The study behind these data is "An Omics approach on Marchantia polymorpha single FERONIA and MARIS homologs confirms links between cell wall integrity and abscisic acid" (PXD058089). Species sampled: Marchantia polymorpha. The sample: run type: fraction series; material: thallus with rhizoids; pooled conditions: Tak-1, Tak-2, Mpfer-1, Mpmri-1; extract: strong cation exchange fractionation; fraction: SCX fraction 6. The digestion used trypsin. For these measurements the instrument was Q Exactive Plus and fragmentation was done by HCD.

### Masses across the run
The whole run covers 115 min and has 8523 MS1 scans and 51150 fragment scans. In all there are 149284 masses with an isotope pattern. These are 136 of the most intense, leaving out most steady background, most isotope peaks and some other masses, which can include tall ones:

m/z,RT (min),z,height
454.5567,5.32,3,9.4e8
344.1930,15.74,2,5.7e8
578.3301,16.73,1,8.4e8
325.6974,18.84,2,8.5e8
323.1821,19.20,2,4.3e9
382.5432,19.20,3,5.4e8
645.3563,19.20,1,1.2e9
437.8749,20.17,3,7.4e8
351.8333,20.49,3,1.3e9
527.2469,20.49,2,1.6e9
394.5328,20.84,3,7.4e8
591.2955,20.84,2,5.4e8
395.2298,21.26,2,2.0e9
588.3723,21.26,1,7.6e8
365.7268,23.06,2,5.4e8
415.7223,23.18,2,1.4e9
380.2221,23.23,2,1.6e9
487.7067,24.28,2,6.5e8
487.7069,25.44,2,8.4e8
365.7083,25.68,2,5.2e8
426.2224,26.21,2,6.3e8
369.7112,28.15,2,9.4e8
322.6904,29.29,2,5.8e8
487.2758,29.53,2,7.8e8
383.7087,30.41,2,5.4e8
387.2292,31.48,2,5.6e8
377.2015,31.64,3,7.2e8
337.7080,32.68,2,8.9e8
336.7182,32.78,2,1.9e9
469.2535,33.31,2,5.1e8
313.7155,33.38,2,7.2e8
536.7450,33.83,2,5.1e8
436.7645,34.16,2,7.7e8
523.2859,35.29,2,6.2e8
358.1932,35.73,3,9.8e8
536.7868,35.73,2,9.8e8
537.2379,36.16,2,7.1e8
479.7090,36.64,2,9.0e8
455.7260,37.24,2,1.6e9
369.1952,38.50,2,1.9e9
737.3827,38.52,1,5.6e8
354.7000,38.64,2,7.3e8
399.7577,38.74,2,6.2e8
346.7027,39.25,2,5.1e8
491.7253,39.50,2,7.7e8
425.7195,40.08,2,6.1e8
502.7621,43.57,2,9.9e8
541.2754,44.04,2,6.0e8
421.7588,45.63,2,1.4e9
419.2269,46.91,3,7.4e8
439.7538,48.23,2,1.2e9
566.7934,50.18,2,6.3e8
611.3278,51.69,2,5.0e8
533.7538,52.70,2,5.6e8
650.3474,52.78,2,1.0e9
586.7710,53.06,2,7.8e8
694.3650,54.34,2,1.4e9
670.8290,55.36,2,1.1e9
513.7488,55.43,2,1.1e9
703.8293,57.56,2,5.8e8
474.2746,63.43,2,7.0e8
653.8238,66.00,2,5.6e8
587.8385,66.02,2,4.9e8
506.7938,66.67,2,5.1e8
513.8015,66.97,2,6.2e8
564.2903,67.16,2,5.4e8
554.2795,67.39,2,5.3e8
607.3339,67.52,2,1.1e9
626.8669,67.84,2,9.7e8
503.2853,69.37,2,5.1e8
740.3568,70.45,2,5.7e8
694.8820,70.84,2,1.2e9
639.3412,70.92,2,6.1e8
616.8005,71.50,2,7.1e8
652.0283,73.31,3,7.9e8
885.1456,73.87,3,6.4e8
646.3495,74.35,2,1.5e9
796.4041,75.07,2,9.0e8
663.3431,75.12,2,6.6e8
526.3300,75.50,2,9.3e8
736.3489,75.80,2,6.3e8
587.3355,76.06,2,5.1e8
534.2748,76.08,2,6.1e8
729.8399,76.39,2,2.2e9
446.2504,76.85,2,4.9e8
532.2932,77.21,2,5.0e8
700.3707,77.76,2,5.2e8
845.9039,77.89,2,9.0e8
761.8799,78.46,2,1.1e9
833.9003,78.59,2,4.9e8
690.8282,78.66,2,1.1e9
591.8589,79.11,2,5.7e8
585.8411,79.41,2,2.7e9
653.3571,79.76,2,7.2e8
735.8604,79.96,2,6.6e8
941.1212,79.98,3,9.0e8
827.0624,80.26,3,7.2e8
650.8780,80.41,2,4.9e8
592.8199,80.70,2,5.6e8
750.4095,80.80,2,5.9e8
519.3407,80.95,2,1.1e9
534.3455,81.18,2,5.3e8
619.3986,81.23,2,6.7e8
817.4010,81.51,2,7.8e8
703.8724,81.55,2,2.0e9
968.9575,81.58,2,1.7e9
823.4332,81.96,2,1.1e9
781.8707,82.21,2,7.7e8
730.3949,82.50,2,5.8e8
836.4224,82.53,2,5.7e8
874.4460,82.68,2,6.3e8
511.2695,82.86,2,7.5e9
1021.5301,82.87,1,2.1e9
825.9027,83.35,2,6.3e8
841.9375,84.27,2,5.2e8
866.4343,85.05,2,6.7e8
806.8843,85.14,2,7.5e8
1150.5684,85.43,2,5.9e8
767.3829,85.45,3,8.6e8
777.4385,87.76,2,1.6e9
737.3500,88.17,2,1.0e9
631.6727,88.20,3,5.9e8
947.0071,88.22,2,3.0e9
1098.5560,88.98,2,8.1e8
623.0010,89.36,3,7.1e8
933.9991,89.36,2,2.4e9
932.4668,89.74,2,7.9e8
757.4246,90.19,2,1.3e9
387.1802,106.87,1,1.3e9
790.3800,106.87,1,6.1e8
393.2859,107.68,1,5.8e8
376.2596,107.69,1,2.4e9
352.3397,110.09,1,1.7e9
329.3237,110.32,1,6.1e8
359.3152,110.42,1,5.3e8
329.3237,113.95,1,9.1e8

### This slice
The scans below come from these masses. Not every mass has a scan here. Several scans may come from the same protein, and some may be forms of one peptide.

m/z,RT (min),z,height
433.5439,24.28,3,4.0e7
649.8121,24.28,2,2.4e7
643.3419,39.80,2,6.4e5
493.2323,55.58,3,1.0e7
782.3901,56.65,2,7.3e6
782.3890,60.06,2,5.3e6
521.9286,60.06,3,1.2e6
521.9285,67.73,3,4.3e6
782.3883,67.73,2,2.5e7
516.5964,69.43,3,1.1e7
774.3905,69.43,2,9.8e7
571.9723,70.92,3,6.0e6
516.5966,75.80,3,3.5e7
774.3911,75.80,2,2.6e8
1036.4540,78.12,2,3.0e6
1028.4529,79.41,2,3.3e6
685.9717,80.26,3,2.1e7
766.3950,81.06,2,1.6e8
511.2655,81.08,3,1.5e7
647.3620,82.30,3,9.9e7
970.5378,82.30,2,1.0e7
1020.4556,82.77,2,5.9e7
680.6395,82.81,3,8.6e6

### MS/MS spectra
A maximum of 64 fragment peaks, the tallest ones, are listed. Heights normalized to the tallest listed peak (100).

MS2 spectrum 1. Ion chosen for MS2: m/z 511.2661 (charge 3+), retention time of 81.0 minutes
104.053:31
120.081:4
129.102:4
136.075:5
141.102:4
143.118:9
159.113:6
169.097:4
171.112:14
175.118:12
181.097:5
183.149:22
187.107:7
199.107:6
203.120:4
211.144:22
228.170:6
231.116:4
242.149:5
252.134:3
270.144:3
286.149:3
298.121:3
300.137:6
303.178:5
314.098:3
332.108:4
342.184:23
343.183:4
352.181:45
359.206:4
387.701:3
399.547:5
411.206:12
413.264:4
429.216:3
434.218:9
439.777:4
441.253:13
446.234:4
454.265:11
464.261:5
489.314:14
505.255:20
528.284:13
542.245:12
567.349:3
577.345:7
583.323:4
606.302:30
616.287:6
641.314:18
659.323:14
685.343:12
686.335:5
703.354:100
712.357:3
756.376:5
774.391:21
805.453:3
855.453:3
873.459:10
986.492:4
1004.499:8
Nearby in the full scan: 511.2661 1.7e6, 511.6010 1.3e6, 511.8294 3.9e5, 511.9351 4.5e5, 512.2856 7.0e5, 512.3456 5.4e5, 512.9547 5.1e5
What each peak is: {"104.053": "immonium M", "143.118": "VA-CO internal", "159.113": "a_2", "169.097": "b_2-H2O", "171.112": "VA internal", "175.118": "y_1", "181.097": "PT-H2O internal", "183.149": "PI-CO internal", "187.107": "b_2", "199.107": "PT internal", "203.120": "MV-CO internal", "211.144": "PI internal", "231.116": "MV internal", "252.134": "APT-H2O internal", "270.144": "APT internal", "286.149": "y_2-NH3", "300.137": "b_3-H2O", "303.178": "y_2", "342.184": "MPI internal", "352.181": "y_6++", "387.701": "y_7++", "429.216": "SMPI internal", "434.218": "y_3", "441.253": "PIMV internal", "505.255": "y_4", "528.284": "b_5", "606.302": "y_5", "641.314": "b_6-H2O", "659.323": "b_6", "685.343": "y_6-H2O", "686.335": "y_6-NH3", "703.354": "y_6", "756.376": "y_7-H2O", "774.391": "y_7", "855.453": "y_8-H2O", "873.459": "y_8", "986.492": "y_9-H2O", "1004.499": "y_9"}
ID: VSMPIMVAPTAMQR, probability 99%
Protein: (S)-2-hydroxy-acid oxidase (Mp_1g01210, A0AAF6AK88)

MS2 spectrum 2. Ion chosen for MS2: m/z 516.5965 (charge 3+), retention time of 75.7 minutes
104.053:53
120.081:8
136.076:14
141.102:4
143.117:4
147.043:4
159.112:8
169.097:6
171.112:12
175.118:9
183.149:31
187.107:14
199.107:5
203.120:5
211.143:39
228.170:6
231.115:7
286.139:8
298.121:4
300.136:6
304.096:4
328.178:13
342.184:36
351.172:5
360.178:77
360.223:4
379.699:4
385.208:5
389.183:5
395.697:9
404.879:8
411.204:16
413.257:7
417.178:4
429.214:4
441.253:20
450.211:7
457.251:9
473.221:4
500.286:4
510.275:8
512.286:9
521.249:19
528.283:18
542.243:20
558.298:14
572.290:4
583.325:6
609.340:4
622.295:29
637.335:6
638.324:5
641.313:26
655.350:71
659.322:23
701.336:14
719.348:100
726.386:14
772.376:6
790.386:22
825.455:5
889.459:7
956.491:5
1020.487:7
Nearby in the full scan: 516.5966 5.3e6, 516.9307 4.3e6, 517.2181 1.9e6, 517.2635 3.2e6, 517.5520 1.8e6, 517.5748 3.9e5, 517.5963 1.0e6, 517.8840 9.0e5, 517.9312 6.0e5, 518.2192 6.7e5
Against scan 1, the neutral mass is about 15.99 Da heavier. The peaks in common include scan 1's b_2, b_5, b_6 and y_1. Shifted by that mass, divided by the ion's charge: that scan's y_3 to 450.211, y_4 to 521.249, y_5 to 622.295, y_6 to 719.348, y_6++ to 360.178.
What each peak is: {"104.053": "immonium M", "143.117": "VA-CO internal", "159.112": "a_2", "169.097": "b_2-H2O", "171.112": "VA internal", "175.118": "y_1", "183.149": "PI-CO internal", "187.107": "b_2", "199.107": "PT internal", "203.120": "MV-CO internal", "211.143": "PI internal", "231.115": "MV internal", "300.136": "b_3-H2O", "328.178": "y_6-CH4SO++", "342.184": "MPI internal", "351.172": "y_6-H2O++", "360.178": "y_6++", "395.697": "y_7++", "417.178": "PTAM[+15.9949] internal", "429.214": "SMPI internal", "441.253": "PIMV internal", "450.211": "y_3", "457.251": "y_4-CH4SO", "473.221": "MPIM internal", "500.286": "a_5", "510.275": "b_5-H2O", "512.286": "PIMVA internal", "521.249": "y_4", "528.283": "b_5", "558.298": "y_5-CH4SO", "609.340": "PIMVAP internal", "622.295": "y_5", "641.313": "b_6-H2O", "655.350": "y_6-CH4SO", "659.322": "b_6", "701.336": "y_6-H2O", "719.348": "y_6", "726.386": "y_7-CH4SO", "772.376": "y_7-H2O", "790.386": "y_7", "825.455": "y_8-CH4SO", "889.459": "y_8", "956.491": "y_9-CH4SO", "1020.487": "y_9"}
ID: VSMPIMVAPTAM[+15.9949]QR, probability 99%
Protein: (S)-2-hydroxy-acid oxidase (Mp_1g01210, A0AAF6AK88)

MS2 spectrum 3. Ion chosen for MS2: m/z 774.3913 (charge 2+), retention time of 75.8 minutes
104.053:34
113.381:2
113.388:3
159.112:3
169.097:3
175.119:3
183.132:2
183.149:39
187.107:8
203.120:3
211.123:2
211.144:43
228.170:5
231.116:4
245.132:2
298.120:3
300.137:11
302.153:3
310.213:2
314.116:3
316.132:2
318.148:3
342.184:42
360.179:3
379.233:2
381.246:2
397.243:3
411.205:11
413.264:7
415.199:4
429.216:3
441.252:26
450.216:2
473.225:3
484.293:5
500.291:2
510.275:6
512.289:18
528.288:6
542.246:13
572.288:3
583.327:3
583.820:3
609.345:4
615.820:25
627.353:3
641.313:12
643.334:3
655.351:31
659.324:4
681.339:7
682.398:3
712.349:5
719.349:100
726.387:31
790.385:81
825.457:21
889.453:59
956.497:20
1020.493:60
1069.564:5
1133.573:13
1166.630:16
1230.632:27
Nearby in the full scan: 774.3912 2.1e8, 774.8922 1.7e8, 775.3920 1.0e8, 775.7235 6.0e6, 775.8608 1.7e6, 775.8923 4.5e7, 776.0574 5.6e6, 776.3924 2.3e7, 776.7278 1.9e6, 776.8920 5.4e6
The same neutral mass as scan 2, in a different charge state and at about the same time. The peaks in common include scan 2's b_5, b_6, y_1, y_3, y_6, y_7, y_8 and y_9.
What each peak is: {"104.053": "immonium M", "159.112": "a_2", "169.097": "b_2-H2O", "175.119": "y_1", "183.149": "PI-CO internal", "187.107": "b_2", "203.120": "MV-CO internal", "211.144": "PI internal", "231.116": "MV internal", "245.132": "IM internal", "298.120": "SMP-H2O internal", "300.137": "b_3-H2O", "302.153": "MVA internal", "316.132": "SMP internal", "318.148": "b_3", "342.184": "MPI internal", "415.199": "b_4", "429.216": "SMPI internal", "441.252": "PIMV internal", "450.216": "y_3", "473.225": "MPIM internal", "500.291": "a_5", "510.275": "b_5-H2O", "512.289": "PIMVA internal", "528.288": "b_5", "583.820": "y_11-CH4SO++", "609.345": "PIMVAP internal", "615.820": "y_11++", "641.313": "b_6-H2O", "655.351": "y_6-CH4SO", "659.324": "b_6", "681.339": "y_12++", "719.349": "y_6", "726.387": "y_7-CH4SO", "790.385": "y_7", "825.457": "y_8-CH4SO", "889.453": "y_8", "956.497": "y_9-CH4SO", "1020.493": "y_9", "1133.573": "y_10", "1166.630": "y_11-CH4SO", "1230.632": "y_11"}
ID: VSMPIMVAPTAM[+15.9949]QR, probability 99%
Protein: (S)-2-hydroxy-acid oxidase (Mp_1g01210, A0AAF6AK88)

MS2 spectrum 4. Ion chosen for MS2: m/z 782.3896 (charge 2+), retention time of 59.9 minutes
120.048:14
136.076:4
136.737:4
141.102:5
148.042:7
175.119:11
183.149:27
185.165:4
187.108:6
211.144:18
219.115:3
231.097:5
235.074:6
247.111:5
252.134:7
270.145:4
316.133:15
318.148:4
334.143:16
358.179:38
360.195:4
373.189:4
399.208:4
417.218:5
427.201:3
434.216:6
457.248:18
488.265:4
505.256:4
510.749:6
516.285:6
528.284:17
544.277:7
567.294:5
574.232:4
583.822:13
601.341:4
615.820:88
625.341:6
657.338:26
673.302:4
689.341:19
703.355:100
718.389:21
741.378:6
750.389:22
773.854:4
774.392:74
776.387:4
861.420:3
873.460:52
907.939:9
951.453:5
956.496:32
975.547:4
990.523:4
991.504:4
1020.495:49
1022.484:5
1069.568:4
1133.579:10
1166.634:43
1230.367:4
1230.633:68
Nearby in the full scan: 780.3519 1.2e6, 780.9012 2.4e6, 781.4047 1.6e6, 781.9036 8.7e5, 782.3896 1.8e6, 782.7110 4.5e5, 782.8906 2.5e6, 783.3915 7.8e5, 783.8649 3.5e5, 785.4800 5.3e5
Compared with scan 3, the neutral mass is about 16.00 Da heavier. The peaks in common include scan 3's b_2, y_1, y_9, y_10, y_11 and y_11++. Moved by the same mass, divided by the ion's charge: that scan's b_3 to 334.143, b_5 to 544.277, y_12++ to 689.341.
What each peak is: {"175.119": "y_1", "183.149": "PI-CO internal", "187.108": "b_2", "211.144": "PI internal", "219.115": "M[+15.9949]V-CO internal", "235.074": "SM[+15.9949] internal", "247.111": "M[+15.9949]V internal", "270.145": "b_3-CH4SO", "316.133": "b_3-H2O", "318.148": "M[+15.9949]VA internal", "334.143": "b_3", "358.179": "M[+15.9949]PI internal", "360.195": "IM[+15.9949]V internal", "434.216": "y_3", "457.248": "PIM[+15.9949]V internal", "505.256": "y_4", "510.749": "y_9++", "516.285": "a_5", "528.284": "PIM[+15.9949]VA internal", "544.277": "b_5", "567.294": "y_10++", "583.822": "y_11-CH4SO++", "615.820": "y_11++", "625.341": "PIM[+15.9949]VAP internal", "657.338": "y_12-CH4SO++", "673.302": "b_6-H2O", "689.341": "y_12++", "703.355": "y_6", "750.389": "precursor-CH4SO++", "774.392": "y_7", "861.420": "b_8", "873.460": "y_8", "956.496": "y_9-CH4SO", "1020.495": "y_9", "1133.579": "y_10", "1166.634": "y_11-CH4SO", "1230.633": "y_11"}
ID: VSM[+15.9949]PIM[+15.9949]VAPTAMQR, probability 99%
Protein: (S)-2-hydroxy-acid oxidase (Mp_1g01210, A0AAF6AK88)

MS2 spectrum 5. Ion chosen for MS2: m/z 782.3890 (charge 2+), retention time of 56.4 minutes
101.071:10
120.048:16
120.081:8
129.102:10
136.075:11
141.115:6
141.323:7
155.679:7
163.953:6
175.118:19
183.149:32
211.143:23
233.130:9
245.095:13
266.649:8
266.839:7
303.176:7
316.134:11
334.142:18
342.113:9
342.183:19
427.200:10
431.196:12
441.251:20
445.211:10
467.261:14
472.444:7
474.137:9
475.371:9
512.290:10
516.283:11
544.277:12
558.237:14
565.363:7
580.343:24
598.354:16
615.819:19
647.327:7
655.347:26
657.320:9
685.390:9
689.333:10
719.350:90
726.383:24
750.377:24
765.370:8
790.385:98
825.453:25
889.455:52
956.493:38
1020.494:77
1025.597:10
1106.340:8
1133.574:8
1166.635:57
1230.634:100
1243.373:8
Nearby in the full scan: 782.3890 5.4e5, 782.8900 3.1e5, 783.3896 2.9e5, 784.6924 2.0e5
Same precursor as scan 4, but 3 min earlier. A modification may sit on another residue here, which would move the fragments between the two sites. Recurring here: that scan's b_3, b_5, y_1, y_9, y_10, y_11, y_11++ and y_12++.
What each peak is: {"101.071": "immonium Q", "175.118": "y_1", "183.149": "PI-CO internal", "211.143": "PI internal", "245.095": "M[+15.9949]P internal", "303.176": "y_2", "316.134": "b_3-H2O", "334.142": "b_3", "342.183": "PIM internal", "431.196": "b_4", "441.251": "PIMV internal", "445.211": "SM[+15.9949]PI internal", "512.290": "PIMVA internal", "516.283": "a_5", "544.277": "b_5", "615.819": "y_11++", "655.347": "y_6-CH4SO", "689.333": "y_12++", "719.350": "y_6", "726.383": "y_7-CH4SO", "790.385": "y_7", "825.453": "y_8-CH4SO", "889.455": "y_8", "956.493": "y_9-CH4SO", "1020.494": "y_9", "1133.574": "y_10", "1166.635": "y_11-CH4SO", "1230.634": "y_11"}
ID: VSM[+15.9949]PIMVAPTAM[+15.9949]QR, probability 99%
Protein: (S)-2-hydroxy-acid oxidase (Mp_1g01210, A0AAF6AK88)

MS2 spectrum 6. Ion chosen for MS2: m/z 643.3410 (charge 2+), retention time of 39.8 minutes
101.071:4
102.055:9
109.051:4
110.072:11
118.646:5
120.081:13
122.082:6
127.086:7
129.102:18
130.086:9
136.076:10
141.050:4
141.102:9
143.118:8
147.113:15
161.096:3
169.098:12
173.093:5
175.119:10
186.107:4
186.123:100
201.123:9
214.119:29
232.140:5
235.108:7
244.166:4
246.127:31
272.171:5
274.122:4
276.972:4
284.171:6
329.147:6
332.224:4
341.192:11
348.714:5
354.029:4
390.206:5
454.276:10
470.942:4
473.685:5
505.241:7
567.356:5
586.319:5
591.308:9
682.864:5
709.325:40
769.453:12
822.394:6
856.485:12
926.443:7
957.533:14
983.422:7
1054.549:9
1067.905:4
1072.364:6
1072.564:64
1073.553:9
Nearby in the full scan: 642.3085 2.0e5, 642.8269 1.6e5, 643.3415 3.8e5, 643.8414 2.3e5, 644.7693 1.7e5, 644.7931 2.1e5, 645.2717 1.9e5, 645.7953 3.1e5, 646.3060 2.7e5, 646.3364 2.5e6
What each peak is: {"110.072": "immonium H", "129.102": "y_1-H2O", "130.086": "y_1-NH3", "147.113": "y_1", "186.123": "a_2", "214.119": "b_2", "284.171": "y_2", "329.147": "b_3", "341.192": "y_3", "454.276": "y_4", "567.356": "y_5", "586.319": "y_11++", "769.453": "y_7", "856.485": "y_8", "957.533": "y_9", "1054.549": "y_10-H2O", "1072.564": "y_10"}
ID: NVDTSTTILGHK, probability 99%
Protein: (S)-2-hydroxy-acid oxidase (Mp_1g01210, A0AAF6AK88)

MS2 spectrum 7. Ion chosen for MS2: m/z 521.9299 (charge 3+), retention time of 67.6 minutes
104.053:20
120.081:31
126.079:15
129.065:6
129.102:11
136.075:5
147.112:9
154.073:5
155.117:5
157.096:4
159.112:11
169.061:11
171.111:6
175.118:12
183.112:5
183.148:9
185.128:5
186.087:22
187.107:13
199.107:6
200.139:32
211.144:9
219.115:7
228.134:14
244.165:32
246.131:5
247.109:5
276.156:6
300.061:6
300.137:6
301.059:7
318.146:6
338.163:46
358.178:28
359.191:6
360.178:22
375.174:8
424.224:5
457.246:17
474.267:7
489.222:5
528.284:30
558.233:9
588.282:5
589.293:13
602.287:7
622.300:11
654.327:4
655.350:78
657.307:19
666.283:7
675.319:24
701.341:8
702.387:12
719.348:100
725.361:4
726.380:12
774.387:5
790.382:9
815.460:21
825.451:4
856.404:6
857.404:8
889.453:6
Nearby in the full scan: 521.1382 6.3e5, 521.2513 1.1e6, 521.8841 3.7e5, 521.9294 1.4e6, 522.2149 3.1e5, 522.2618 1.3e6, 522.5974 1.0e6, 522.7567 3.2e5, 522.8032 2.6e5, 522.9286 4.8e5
Same neutral mass as scan 5, in a different charge state, but 11 min later. A modification may sit on another residue here, which would move the fragments between the two sites. The peaks in common include that scan's y_1, y_6, y_7 and y_8.
What each peak is: {"104.053": "immonium M", "159.112": "a_2", "175.118": "y_1", "187.107": "b_2", "300.137": "b_3-H2O", "318.146": "b_3", "358.178": "PIM[+15.9949] internal", "360.178": "y_6++", "457.246": "PIM[+15.9949]V internal", "489.222": "MPIM[+15.9949] internal", "528.284": "b_5", "622.300": "y_5", "655.350": "y_6-CH4SO", "657.307": "b_6-H2O", "675.319": "b_6", "701.341": "y_6-H2O", "719.348": "y_6", "774.387": "b_7", "790.382": "y_7", "825.451": "y_8-CH4SO", "889.453": "y_8"}
ID: VSMPIM[+15.9949]VAPTAM[+15.9949]QR, probability 99%
Protein: (S)-2-hydroxy-acid oxidase (Mp_1g01210, A0AAF6AK88)

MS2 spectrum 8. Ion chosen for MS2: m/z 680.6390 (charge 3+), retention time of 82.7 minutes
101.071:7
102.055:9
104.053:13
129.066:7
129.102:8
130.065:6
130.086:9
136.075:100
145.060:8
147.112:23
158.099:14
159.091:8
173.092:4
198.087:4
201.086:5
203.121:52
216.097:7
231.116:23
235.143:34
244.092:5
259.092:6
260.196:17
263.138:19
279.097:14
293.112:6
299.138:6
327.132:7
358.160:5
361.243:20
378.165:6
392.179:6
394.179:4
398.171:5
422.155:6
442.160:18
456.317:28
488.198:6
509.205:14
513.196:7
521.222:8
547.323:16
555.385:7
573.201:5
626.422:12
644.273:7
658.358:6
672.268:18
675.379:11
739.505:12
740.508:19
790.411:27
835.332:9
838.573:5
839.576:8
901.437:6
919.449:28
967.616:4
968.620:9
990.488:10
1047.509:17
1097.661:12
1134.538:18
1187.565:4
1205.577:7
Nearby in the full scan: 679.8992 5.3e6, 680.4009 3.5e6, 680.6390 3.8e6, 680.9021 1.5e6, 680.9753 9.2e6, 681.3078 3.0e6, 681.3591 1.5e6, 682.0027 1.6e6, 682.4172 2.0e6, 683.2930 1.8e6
What each peak is: {"101.071": "immonium Q", "102.055": "immonium E", "104.053": "immonium M", "129.066": "GA internal", "129.102": "y_1-H2O", "130.086": "y_1-NH3", "136.075": "immonium Y", "145.060": "SG internal", "147.112": "y_1", "159.091": "immonium W", "173.092": "AE-CO internal", "198.087": "ASG-H2O internal", "201.086": "AE internal", "203.121": "a_2", "216.097": "ASG internal", "231.116": "b_2", "235.143": "VY-CO internal", "244.092": "DQ internal", "260.196": "y_2", "263.138": "VY internal", "279.097": "YD internal", "299.138": "YY-CO internal", "327.132": "YY internal", "361.243": "y_3", "378.165": "VYD internal", "394.179": "b_3", "398.171": "YYA internal", "442.160": "YDY internal", "509.205": "b_4", "513.196": "DYYA internal", "547.323": "y_4", "644.273": "a_5", "658.358": "y_5-NH3", "672.268": "b_5", "675.379": "y_5", "790.411": "y_6", "835.332": "b_6", "901.437": "y_7-H2O", "919.449": "y_7", "990.488": "y_8", "1047.509": "y_9", "1134.538": "y_10", "1187.565": "y_11-H2O", "1205.577": "y_11"}
ID: MVYDYYASGAEDQWTLK, probability 99%
Protein: (S)-2-hydroxy-acid oxidase (Mp_1g01210, A0AAF6AK88)

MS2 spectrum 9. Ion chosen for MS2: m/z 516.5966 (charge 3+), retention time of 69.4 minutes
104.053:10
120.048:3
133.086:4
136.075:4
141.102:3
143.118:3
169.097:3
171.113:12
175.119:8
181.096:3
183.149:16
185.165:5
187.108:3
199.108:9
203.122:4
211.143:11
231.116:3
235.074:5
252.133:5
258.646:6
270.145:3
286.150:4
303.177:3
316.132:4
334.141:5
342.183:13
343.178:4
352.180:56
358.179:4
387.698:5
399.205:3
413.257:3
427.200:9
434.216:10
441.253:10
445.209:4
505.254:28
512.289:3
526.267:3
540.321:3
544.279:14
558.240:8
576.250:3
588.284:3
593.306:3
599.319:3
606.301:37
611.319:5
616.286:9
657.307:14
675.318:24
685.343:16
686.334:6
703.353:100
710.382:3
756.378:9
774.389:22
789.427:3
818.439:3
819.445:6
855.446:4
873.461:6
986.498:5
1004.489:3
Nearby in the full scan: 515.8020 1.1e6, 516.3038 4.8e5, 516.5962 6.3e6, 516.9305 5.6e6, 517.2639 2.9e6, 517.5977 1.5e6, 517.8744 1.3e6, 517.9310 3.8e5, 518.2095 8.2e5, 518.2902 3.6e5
Compared with scan 5, the neutral mass is about 16.00 Da lighter. The peaks in common include that scan's b_3, b_5, y_1 and y_2. Shifted by that mass: scan 5's y_6 to 703.353, y_8 to 873.461, y_9 to 1004.489.
What each peak is: {"104.053": "immonium M", "143.118": "VA-CO internal", "169.097": "b_2-H2O", "171.113": "VA internal", "175.119": "y_1", "181.096": "PT-H2O internal", "183.149": "PI-CO internal", "187.108": "b_2", "199.108": "PT internal", "203.122": "MV-CO internal", "211.143": "PI internal", "231.116": "MV internal", "235.074": "SM[+15.9949] internal", "270.145": "b_3-CH4SO", "286.150": "y_2-NH3", "303.177": "y_2", "316.132": "b_3-H2O", "334.141": "b_3", "342.183": "PIM internal", "343.178": "y_6-H2O++", "352.180": "y_6++", "358.179": "M[+15.9949]PI internal", "387.698": "y_7++", "399.205": "MVAP internal", "434.216": "y_3", "441.253": "PIMV internal", "445.209": "SM[+15.9949]PI internal", "505.254": "y_4", "512.289": "PIMVA internal", "526.267": "b_5-H2O", "544.279": "b_5", "588.284": "y_5-H2O", "606.301": "y_5", "611.319": "b_6-CH4SO", "657.307": "b_6-H2O", "675.318": "b_6", "685.343": "y_6-H2O", "686.334": "y_6-NH3", "703.353": "y_6", "756.378": "b_7-H2O", "774.389": "b_7", "855.446": "y_8-H2O", "873.461": "y_8", "986.498": "y_9-H2O", "1004.489": "y_9"}
ID: VSM[+15.9949]PIMVAPTAMQR, probability 99%
Protein: (S)-2-hydroxy-acid oxidase (Mp_1g01210, A0AAF6AK88)

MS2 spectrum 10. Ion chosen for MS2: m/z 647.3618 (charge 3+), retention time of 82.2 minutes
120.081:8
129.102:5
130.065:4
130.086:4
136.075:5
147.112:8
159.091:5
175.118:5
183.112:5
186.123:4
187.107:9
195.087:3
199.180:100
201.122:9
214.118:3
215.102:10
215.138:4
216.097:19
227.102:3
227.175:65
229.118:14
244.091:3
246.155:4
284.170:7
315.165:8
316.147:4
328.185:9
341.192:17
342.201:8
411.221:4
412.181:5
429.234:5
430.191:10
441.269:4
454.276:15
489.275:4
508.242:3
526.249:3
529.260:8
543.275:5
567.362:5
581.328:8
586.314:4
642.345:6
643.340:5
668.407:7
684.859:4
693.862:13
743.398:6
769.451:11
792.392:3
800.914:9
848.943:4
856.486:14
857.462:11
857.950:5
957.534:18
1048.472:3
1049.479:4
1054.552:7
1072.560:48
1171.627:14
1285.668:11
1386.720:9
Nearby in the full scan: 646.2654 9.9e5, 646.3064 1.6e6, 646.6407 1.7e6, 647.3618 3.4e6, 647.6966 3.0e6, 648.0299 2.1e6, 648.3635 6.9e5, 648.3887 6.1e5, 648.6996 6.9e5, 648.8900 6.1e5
Compared with scan 6, the neutral mass is about 654.40 Da heavier. Shared peaks include that scan's y_2, y_3, y_4, y_5, y_8, y_9, y_10 and y_11++.
What each peak is: {"129.102": "y_1-H2O", "130.086": "y_1-NH3", "147.112": "y_1", "183.112": "VT-H2O internal", "186.123": "NV-CO internal", "187.107": "DV-CO internal", "195.087": "GH internal", "199.180": "a_2", "201.122": "VT internal", "214.118": "NV internal", "215.102": "DV internal", "215.138": "TI internal", "216.097": "TN internal", "227.175": "b_2", "229.118": "ID internal", "284.170": "y_2", "315.165": "VTN internal", "316.147": "DVT internal", "328.185": "IDV internal", "341.192": "y_3", "342.201": "LID internal", "429.234": "IDVT internal", "430.191": "DVTN internal", "441.269": "LIDV internal", "454.276": "y_4", "567.362": "y_5", "586.314": "y_11++", "643.340": "y_12++", "668.407": "y_6", "684.859": "y_13-H2O++", "693.862": "y_13++", "743.398": "y_14++", "792.392": "y_15-NH3++", "800.914": "y_15++", "848.943": "y_16-NH3++", "856.486": "y_8", "957.534": "y_9", "1054.552": "y_10-H2O", "1072.560": "y_10", "1171.627": "b_11", "1285.668": "y_12", "1386.720": "y_13"}
ID: ILIDVTNVDTSTTILGHK, probability 99%
Protein: (S)-2-hydroxy-acid oxidase (Mp_1g01210, A0AAF6AK88)

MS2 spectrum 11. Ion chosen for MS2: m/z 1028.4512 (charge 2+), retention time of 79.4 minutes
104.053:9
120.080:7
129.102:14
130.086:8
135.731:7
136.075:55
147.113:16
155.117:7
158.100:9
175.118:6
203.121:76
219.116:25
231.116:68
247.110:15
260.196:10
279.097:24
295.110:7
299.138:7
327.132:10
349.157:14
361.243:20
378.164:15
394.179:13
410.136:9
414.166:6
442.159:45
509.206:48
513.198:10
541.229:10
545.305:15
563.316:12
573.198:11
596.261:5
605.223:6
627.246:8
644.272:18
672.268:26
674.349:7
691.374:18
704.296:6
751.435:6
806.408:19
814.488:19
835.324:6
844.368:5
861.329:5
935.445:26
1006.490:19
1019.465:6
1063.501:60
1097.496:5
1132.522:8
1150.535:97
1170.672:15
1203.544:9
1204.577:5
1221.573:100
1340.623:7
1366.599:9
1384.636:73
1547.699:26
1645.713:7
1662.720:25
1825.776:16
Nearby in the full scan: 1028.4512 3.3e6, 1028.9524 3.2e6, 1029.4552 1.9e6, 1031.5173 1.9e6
Against scan 8, the neutral mass is about 15.99 Da heavier. Recurring here: that scan's b_2, b_3, b_4, b_5, b_6, y_1, y_2 and y_3. Moved by the same mass: scan 8's y_4 to 563.316, y_5 to 691.374, y_6 to 806.408, y_7 to 935.445, y_8 to 1006.490.
What each peak is: {"104.053": "immonium M", "129.102": "y_1-H2O", "130.086": "y_1-NH3", "136.075": "immonium Y", "147.113": "y_1", "203.121": "a_2", "231.116": "b_2", "260.196": "y_2", "279.097": "YD internal", "299.138": "YY-CO internal", "327.132": "YY internal", "361.243": "y_3", "378.164": "VYD internal", "394.179": "b_3", "442.159": "YDY internal", "509.206": "b_4", "513.198": "DYYA internal", "541.229": "VYDY internal", "545.305": "y_4-H2O", "563.316": "y_4", "605.223": "YDYY internal", "644.272": "a_5", "672.268": "b_5", "674.349": "y_5-NH3", "691.374": "y_5", "806.408": "y_6", "835.324": "b_6", "935.445": "y_7", "1006.490": "y_8", "1063.501": "y_9", "1132.522": "y_10-H2O", "1150.535": "y_10", "1221.573": "y_11", "1384.636": "y_12", "1547.699": "y_13", "1662.720": "y_14", "1825.776": "y_15"}
ID: MVYDYYASGAEDQW[+15.9949]TLK, probability 90%
Protein: (S)-2-hydroxy-acid oxidase (Mp_1g01210, A0AAF6AK88)

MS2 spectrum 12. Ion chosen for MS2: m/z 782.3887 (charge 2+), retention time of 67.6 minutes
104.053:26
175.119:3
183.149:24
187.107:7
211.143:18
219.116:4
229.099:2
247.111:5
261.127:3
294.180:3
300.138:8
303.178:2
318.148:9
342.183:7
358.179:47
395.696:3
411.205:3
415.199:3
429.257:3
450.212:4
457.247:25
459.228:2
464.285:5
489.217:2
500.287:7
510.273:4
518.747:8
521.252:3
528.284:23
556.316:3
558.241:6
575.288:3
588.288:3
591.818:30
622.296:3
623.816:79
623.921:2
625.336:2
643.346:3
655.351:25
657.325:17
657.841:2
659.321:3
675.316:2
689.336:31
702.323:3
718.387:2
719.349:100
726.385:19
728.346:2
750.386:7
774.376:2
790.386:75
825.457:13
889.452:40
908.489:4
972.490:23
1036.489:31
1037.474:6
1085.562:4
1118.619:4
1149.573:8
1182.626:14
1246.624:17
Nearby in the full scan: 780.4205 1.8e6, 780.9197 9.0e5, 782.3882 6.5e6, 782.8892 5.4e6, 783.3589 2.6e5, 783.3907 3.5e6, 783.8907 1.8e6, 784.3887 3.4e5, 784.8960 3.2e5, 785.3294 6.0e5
The same precursor as scan 5, but 11 min later. A modification may sit on another residue here, which would move the fragments between the two sites. The peaks in common include scan 5's y_1, y_2, y_6, y_7, y_8 and y_12++.
What each peak is: {"104.053": "immonium M", "175.119": "y_1", "183.149": "PI-CO internal", "187.107": "b_2", "211.143": "PI internal", "219.116": "M[+15.9949]V-CO internal", "229.099": "MP internal", "247.111": "M[+15.9949]V internal", "261.127": "IM[+15.9949] internal", "300.138": "b_3-H2O", "303.178": "y_2", "318.148": "b_3", "342.183": "MPI internal", "358.179": "PIM[+15.9949] internal", "395.696": "y_7++", "415.199": "b_4", "450.212": "y_3", "457.247": "PIM[+15.9949]V internal", "489.217": "MPIM[+15.9949] internal", "500.287": "a_5", "510.273": "b_5-H2O", "518.747": "y_9++", "521.252": "y_4", "528.284": "b_5", "575.288": "y_10++", "591.818": "y_11-CH4SO++", "622.296": "y_5", "623.816": "y_11++", "625.336": "PIM[+15.9949]VAP internal", "655.351": "y_6-CH4SO", "675.316": "b_6", "689.336": "y_12++", "702.323": "y_6-NH3", "719.349": "y_6", "726.385": "y_7-CH4SO", "750.386": "precursor-CH4SO++", "790.386": "y_7", "825.457": "y_8-CH4SO", "889.452": "y_8", "972.490": "y_9-CH4SO", "1036.489": "y_9", "1149.573": "y_10", "1182.626": "y_11-CH4SO", "1246.624": "y_11"}
ID: VSMPIM[+15.9949]VAPTAM[+15.9949]QR, probability 99%
Protein: (S)-2-hydroxy-acid oxidase (Mp_1g01210, A0AAF6AK88)

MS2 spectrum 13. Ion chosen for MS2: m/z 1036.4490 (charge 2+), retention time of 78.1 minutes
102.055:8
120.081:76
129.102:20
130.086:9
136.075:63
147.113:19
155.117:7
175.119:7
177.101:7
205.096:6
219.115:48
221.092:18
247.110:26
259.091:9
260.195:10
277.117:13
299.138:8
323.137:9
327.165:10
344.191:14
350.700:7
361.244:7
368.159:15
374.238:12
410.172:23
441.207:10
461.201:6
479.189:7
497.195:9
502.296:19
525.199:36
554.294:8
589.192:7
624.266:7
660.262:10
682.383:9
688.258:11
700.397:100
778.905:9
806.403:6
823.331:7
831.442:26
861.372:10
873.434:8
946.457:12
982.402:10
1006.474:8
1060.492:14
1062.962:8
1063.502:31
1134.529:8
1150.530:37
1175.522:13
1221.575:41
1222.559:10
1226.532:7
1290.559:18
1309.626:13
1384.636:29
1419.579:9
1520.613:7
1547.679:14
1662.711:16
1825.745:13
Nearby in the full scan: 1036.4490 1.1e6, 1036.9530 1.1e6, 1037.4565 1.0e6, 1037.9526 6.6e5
Relative to scan 11, this peptide measures about 16.00 Da heavier. Recurring here: scan 11's y_6, y_8, y_9, y_10, y_11, y_12, y_13 and y_14. Moved by the same mass: that scan's b_2 to 247.110, b_3 to 410.172, b_4 to 525.199, b_5 to 688.258.
What each peak is: {"102.055": "immonium E", "129.102": "y_1-H2O", "130.086": "y_1-NH3", "136.075": "immonium Y", "147.113": "y_1", "219.115": "a_2", "247.110": "b_2", "260.195": "y_2", "361.244": "y_3", "410.172": "b_3", "461.201": "b_4-CH4SO", "525.199": "b_4", "624.266": "b_5-CH4SO", "688.258": "b_5", "806.403": "y_6", "1006.474": "y_8", "1063.502": "y_9", "1150.530": "y_10", "1221.575": "y_11", "1384.636": "y_12", "1547.679": "y_13", "1662.711": "y_14"}
ID: M[+15.9949]VYDYYASGAEDQW[+15.9949]TLK, probability 70%
Protein: (S)-2-hydroxy-acid oxidase (Mp_1g01210, A0AAF6AK88), if the peptide is right

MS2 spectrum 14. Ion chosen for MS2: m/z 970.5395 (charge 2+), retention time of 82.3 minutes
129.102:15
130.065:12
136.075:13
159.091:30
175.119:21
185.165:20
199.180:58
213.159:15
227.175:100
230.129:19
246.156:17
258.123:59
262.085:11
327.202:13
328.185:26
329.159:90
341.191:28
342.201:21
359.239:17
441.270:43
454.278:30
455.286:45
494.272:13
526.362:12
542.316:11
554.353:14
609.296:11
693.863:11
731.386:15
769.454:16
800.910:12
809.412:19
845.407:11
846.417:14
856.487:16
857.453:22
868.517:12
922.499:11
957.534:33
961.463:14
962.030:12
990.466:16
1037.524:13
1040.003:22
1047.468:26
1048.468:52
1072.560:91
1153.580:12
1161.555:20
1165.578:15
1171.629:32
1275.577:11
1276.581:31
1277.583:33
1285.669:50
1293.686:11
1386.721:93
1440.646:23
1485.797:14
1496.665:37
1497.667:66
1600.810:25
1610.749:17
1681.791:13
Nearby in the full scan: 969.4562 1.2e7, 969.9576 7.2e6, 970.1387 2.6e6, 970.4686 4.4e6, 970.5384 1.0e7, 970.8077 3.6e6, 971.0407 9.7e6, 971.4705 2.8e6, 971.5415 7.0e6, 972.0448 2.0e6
The same neutral mass as scan 10, in a different charge state and at about the same time. The peaks in common include that scan's y_4, y_8, y_9, y_10, y_12, y_13, y_13++ and y_15++.
What each peak is: {"129.102": "y_1-H2O", "199.180": "a_2", "227.175": "b_2", "328.185": "IDV internal", "341.191": "y_3", "342.201": "LID internal", "441.270": "LIDV internal", "454.278": "y_4", "455.286": "b_4", "526.362": "a_5", "554.353": "b_5", "693.863": "y_13++", "800.910": "y_15++", "856.487": "y_8", "857.453": "y_16++", "868.517": "b_8", "957.534": "y_9", "962.030": "precursor-NH3++", "1072.560": "y_10", "1171.629": "b_11", "1285.669": "y_12", "1386.721": "y_13", "1485.797": "y_14", "1600.810": "y_15"}
ID: ILIDVTNVDTSTTILGHK, probability 99%
Protein: (S)-2-hydroxy-acid oxidase (Mp_1g01210, A0AAF6AK88)
Probable co-eluting peptide: WAALGYDISDDQQDIAR [z=2] - y_1 175.119, y_2 246.156, b_2 258.123, b_3 329.159, y_3 359.239, y_7 845.407, y_9 1047.468, y_11 1275.577

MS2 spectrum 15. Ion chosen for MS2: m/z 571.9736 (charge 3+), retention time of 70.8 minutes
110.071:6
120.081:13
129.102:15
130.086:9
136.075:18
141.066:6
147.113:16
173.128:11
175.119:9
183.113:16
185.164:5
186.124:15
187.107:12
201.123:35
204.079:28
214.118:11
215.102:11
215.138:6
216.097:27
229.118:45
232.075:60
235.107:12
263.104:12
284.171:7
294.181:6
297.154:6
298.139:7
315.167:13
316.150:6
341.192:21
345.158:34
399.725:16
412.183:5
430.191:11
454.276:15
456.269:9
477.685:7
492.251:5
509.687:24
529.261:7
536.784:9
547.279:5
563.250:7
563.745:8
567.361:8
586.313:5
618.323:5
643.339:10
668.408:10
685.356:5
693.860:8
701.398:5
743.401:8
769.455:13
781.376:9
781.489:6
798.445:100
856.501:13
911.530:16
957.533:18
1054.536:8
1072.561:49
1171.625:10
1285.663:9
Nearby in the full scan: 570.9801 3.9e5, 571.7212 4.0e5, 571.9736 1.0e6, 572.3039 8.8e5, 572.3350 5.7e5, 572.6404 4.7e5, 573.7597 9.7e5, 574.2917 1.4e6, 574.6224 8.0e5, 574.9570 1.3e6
Against scan 10, the neutral mass is about 226.16 Da lighter. Shared peaks include scan 10's y_6, y_9, y_10, y_11++, y_12, y_12++, y_13++ and y_14++.
What each peak is: {"110.071": "immonium H", "129.102": "y_1-H2O", "130.086": "y_1-NH3", "147.113": "y_1", "201.123": "a_2", "229.118": "b_2", "284.171": "y_2", "297.154": "VTN-H2O internal", "298.139": "DVT-H2O internal", "315.167": "VTN internal", "316.150": "DVT internal", "341.192": "y_3", "430.191": "DVTN internal", "454.276": "y_4", "536.784": "y_10++", "567.361": "y_5", "586.313": "y_11++", "643.339": "y_12++", "668.408": "y_6", "685.356": "y_13-NH3++", "693.860": "y_13++", "743.401": "y_14++", "769.455": "y_7", "957.533": "y_9", "1072.561": "y_10", "1171.625": "y_11", "1285.663": "y_12"}
ID: IDVTNVDTSTTILGHK, probability 99%
Protein: (S)-2-hydroxy-acid oxidase (Mp_1g01210, A0AAF6AK88)

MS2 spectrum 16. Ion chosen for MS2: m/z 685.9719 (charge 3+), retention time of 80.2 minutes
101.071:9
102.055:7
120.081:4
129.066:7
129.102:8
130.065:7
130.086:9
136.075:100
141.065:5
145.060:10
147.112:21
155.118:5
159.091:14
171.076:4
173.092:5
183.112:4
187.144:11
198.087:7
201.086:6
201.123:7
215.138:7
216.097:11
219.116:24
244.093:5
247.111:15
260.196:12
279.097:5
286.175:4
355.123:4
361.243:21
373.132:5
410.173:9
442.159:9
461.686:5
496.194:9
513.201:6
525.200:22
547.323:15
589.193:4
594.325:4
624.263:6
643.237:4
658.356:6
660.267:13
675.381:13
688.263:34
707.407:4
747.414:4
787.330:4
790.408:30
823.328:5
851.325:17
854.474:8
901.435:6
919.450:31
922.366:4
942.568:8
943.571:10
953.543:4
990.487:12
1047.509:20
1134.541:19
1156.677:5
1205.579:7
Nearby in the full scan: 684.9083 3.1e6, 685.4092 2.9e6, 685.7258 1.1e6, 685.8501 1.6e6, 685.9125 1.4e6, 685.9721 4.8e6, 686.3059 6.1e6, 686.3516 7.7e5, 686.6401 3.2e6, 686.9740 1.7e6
The same neutral mass as scan 11, at another charge. A modification may sit on another residue here, which would move the fragments between the two sites. Shared peaks include that scan's y_1, y_2 and y_3.
What each peak is: {"101.071": "immonium Q", "102.055": "immonium E", "129.066": "GA internal", "129.102": "y_1-H2O", "130.086": "y_1-NH3", "136.075": "immonium Y", "145.060": "SG internal", "147.112": "y_1", "159.091": "immonium W", "173.092": "AE-CO internal", "183.112": "b_2-CH4SO", "187.144": "TL-CO internal", "198.087": "ASG-H2O internal", "201.086": "AE internal", "215.138": "TL internal", "216.097": "ASG internal", "219.116": "a_2", "244.093": "DQ internal", "247.111": "b_2", "260.196": "y_2", "279.097": "YD internal", "355.123": "EDQ-H2O internal", "361.243": "y_3", "373.132": "EDQ internal", "410.173": "b_3", "442.159": "YDY internal", "513.201": "DYYA internal", "525.200": "b_4", "547.323": "y_4", "624.263": "b_5-CH4SO", "658.356": "y_5-NH3", "660.267": "a_5", "675.381": "y_5", "688.263": "b_5", "787.330": "b_6-CH4SO", "790.408": "y_6", "823.328": "a_6", "851.325": "b_6", "901.435": "y_7-H2O", "919.450": "y_7", "922.366": "b_7", "990.487": "y_8", "1047.509": "y_9", "1134.541": "y_10", "1205.579": "y_11"}
ID: M[+15.9949]VYDYYASGAEDQWTLK, probability 99%
Protein: (S)-2-hydroxy-acid oxidase (Mp_1g01210, A0AAF6AK88)
Probable co-eluting peptide: SDSQVFLFVNSK [z=2] - y_5 594.325, y_6 707.407, y_7 854.474, y_8 953.543

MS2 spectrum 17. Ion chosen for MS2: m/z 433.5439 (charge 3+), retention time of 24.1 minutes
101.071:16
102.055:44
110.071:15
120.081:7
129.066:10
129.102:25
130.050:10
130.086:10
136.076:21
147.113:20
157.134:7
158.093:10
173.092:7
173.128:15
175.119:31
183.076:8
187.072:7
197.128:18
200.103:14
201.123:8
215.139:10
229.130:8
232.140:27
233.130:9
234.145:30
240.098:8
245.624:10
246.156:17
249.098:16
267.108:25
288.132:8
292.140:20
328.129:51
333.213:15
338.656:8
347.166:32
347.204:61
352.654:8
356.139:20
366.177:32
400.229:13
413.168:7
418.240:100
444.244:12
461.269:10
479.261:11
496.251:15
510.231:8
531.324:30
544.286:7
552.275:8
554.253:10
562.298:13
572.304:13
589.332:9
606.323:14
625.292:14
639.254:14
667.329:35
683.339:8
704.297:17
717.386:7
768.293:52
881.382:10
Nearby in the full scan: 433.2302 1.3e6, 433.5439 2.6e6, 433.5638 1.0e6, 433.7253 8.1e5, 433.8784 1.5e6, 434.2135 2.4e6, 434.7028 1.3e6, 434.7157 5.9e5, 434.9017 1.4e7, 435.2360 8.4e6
What each peak is: {"102.055": "immonium E", "110.071": "immonium H", "158.093": "y_1-NH3", "175.119": "y_1", "229.130": "y_2-NH3", "246.156": "y_2", "292.140": "b_3-CH4SO", "347.204": "y_3", "356.139": "b_3", "400.229": "y_4-H2O", "413.168": "PEGE internal", "418.240": "y_4", "531.324": "y_5", "639.254": "b_6", "704.297": "b_7-CH4SO", "717.386": "y_7", "768.293": "b_7", "881.382": "b_8"}
ID: M[+15.9949]AHPEGELATAR, probability 99%
Protein: (S)-2-hydroxy-acid oxidase (Mp_1g01210, A0AAF6AK88)
Probable co-eluting peptide: EHVLTEQQVSK [z=3] - y_1 147.113, y_2 234.145, b_2 267.108, y_3 333.213, b_3 366.177, y_4 461.269, b_4 479.261, y_5 589.332

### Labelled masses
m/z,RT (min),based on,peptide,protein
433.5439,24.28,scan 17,M[+15.9949]AHPEGELATAR,(S)-2-hydroxy-acid oxidase (A0AAF6AK88)
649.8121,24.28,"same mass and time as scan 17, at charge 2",M[+15.9949]AHPEGELATAR,(S)-2-hydroxy-acid oxidase (A0AAF6AK88)
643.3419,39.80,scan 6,NVDTSTTILGHK,(S)-2-hydroxy-acid oxidase (A0AAF6AK88)
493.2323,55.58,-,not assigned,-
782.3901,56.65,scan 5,VSM[+15.9949]PIMVAPTAM[+15.9949]QR,(S)-2-hydroxy-acid oxidase (A0AAF6AK88)
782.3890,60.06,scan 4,VSM[+15.9949]PIM[+15.9949]VAPTAMQR,(S)-2-hydroxy-acid oxidase (A0AAF6AK88)
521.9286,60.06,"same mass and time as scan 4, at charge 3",VSM[+15.9949]PIM[+15.9949]VAPTAMQR,(S)-2-hydroxy-acid oxidase (A0AAF6AK88)
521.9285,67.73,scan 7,VSMPIM[+15.9949]VAPTAM[+15.9949]QR,(S)-2-hydroxy-acid oxidase (A0AAF6AK88)
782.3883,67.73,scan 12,VSMPIM[+15.9949]VAPTAM[+15.9949]QR,(S)-2-hydroxy-acid oxidase (A0AAF6AK88)
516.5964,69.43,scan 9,VSM[+15.9949]PIMVAPTAMQR,(S)-2-hydroxy-acid oxidase (A0AAF6AK88)
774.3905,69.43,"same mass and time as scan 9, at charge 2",VSM[+15.9949]PIMVAPTAMQR,(S)-2-hydroxy-acid oxidase (A0AAF6AK88)
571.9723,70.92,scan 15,IDVTNVDTSTTILGHK,(S)-2-hydroxy-acid oxidase (A0AAF6AK88)
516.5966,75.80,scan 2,VSMPIMVAPTAM[+15.9949]QR,(S)-2-hydroxy-acid oxidase (A0AAF6AK88)
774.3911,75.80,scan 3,VSMPIMVAPTAM[+15.9949]QR,(S)-2-hydroxy-acid oxidase (A0AAF6AK88)
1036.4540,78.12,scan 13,M[+15.9949]VYDYYASGAEDQW[+15.9949]TLK (uncertain),"(S)-2-hydroxy-acid oxidase (A0AAF6AK88), if the peptide is right"
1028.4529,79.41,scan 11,MVYDYYASGAEDQW[+15.9949]TLK,(S)-2-hydroxy-acid oxidase (A0AAF6AK88)
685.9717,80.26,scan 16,M[+15.9949]VYDYYASGAEDQWTLK,(S)-2-hydroxy-acid oxidase (A0AAF6AK88)
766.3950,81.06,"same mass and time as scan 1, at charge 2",VSMPIMVAPTAMQR,(S)-2-hydroxy-acid oxidase (A0AAF6AK88)
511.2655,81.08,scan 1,VSMPIMVAPTAMQR,(S)-2-hydroxy-acid oxidase (A0AAF6AK88)
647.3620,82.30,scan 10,ILIDVTNVDTSTTILGHK,(S)-2-hydroxy-acid oxidase (A0AAF6AK88)
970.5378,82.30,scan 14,ILIDVTNVDTSTTILGHK,(S)-2-hydroxy-acid oxidase (A0AAF6AK88)
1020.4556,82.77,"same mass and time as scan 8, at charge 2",MVYDYYASGAEDQWTLK,(S)-2-hydroxy-acid oxidase (A0AAF6AK88)
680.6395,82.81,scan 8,MVYDYYASGAEDQWTLK,(S)-2-hydroxy-acid oxidase (A0AAF6AK88)

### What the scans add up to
- Scans 1, 2, 3, 4, 5, 6, 7, 8, 9, 10, 11, 12, 14, 15, 16 and 17: 6 peptides of (S)-2-hydroxy-acid oxidase (Mp_1g01210, A0AAF6AK88). These scans cover residues 25-41 and 56-99 of its 378 residues. Scan 13 may belong here too.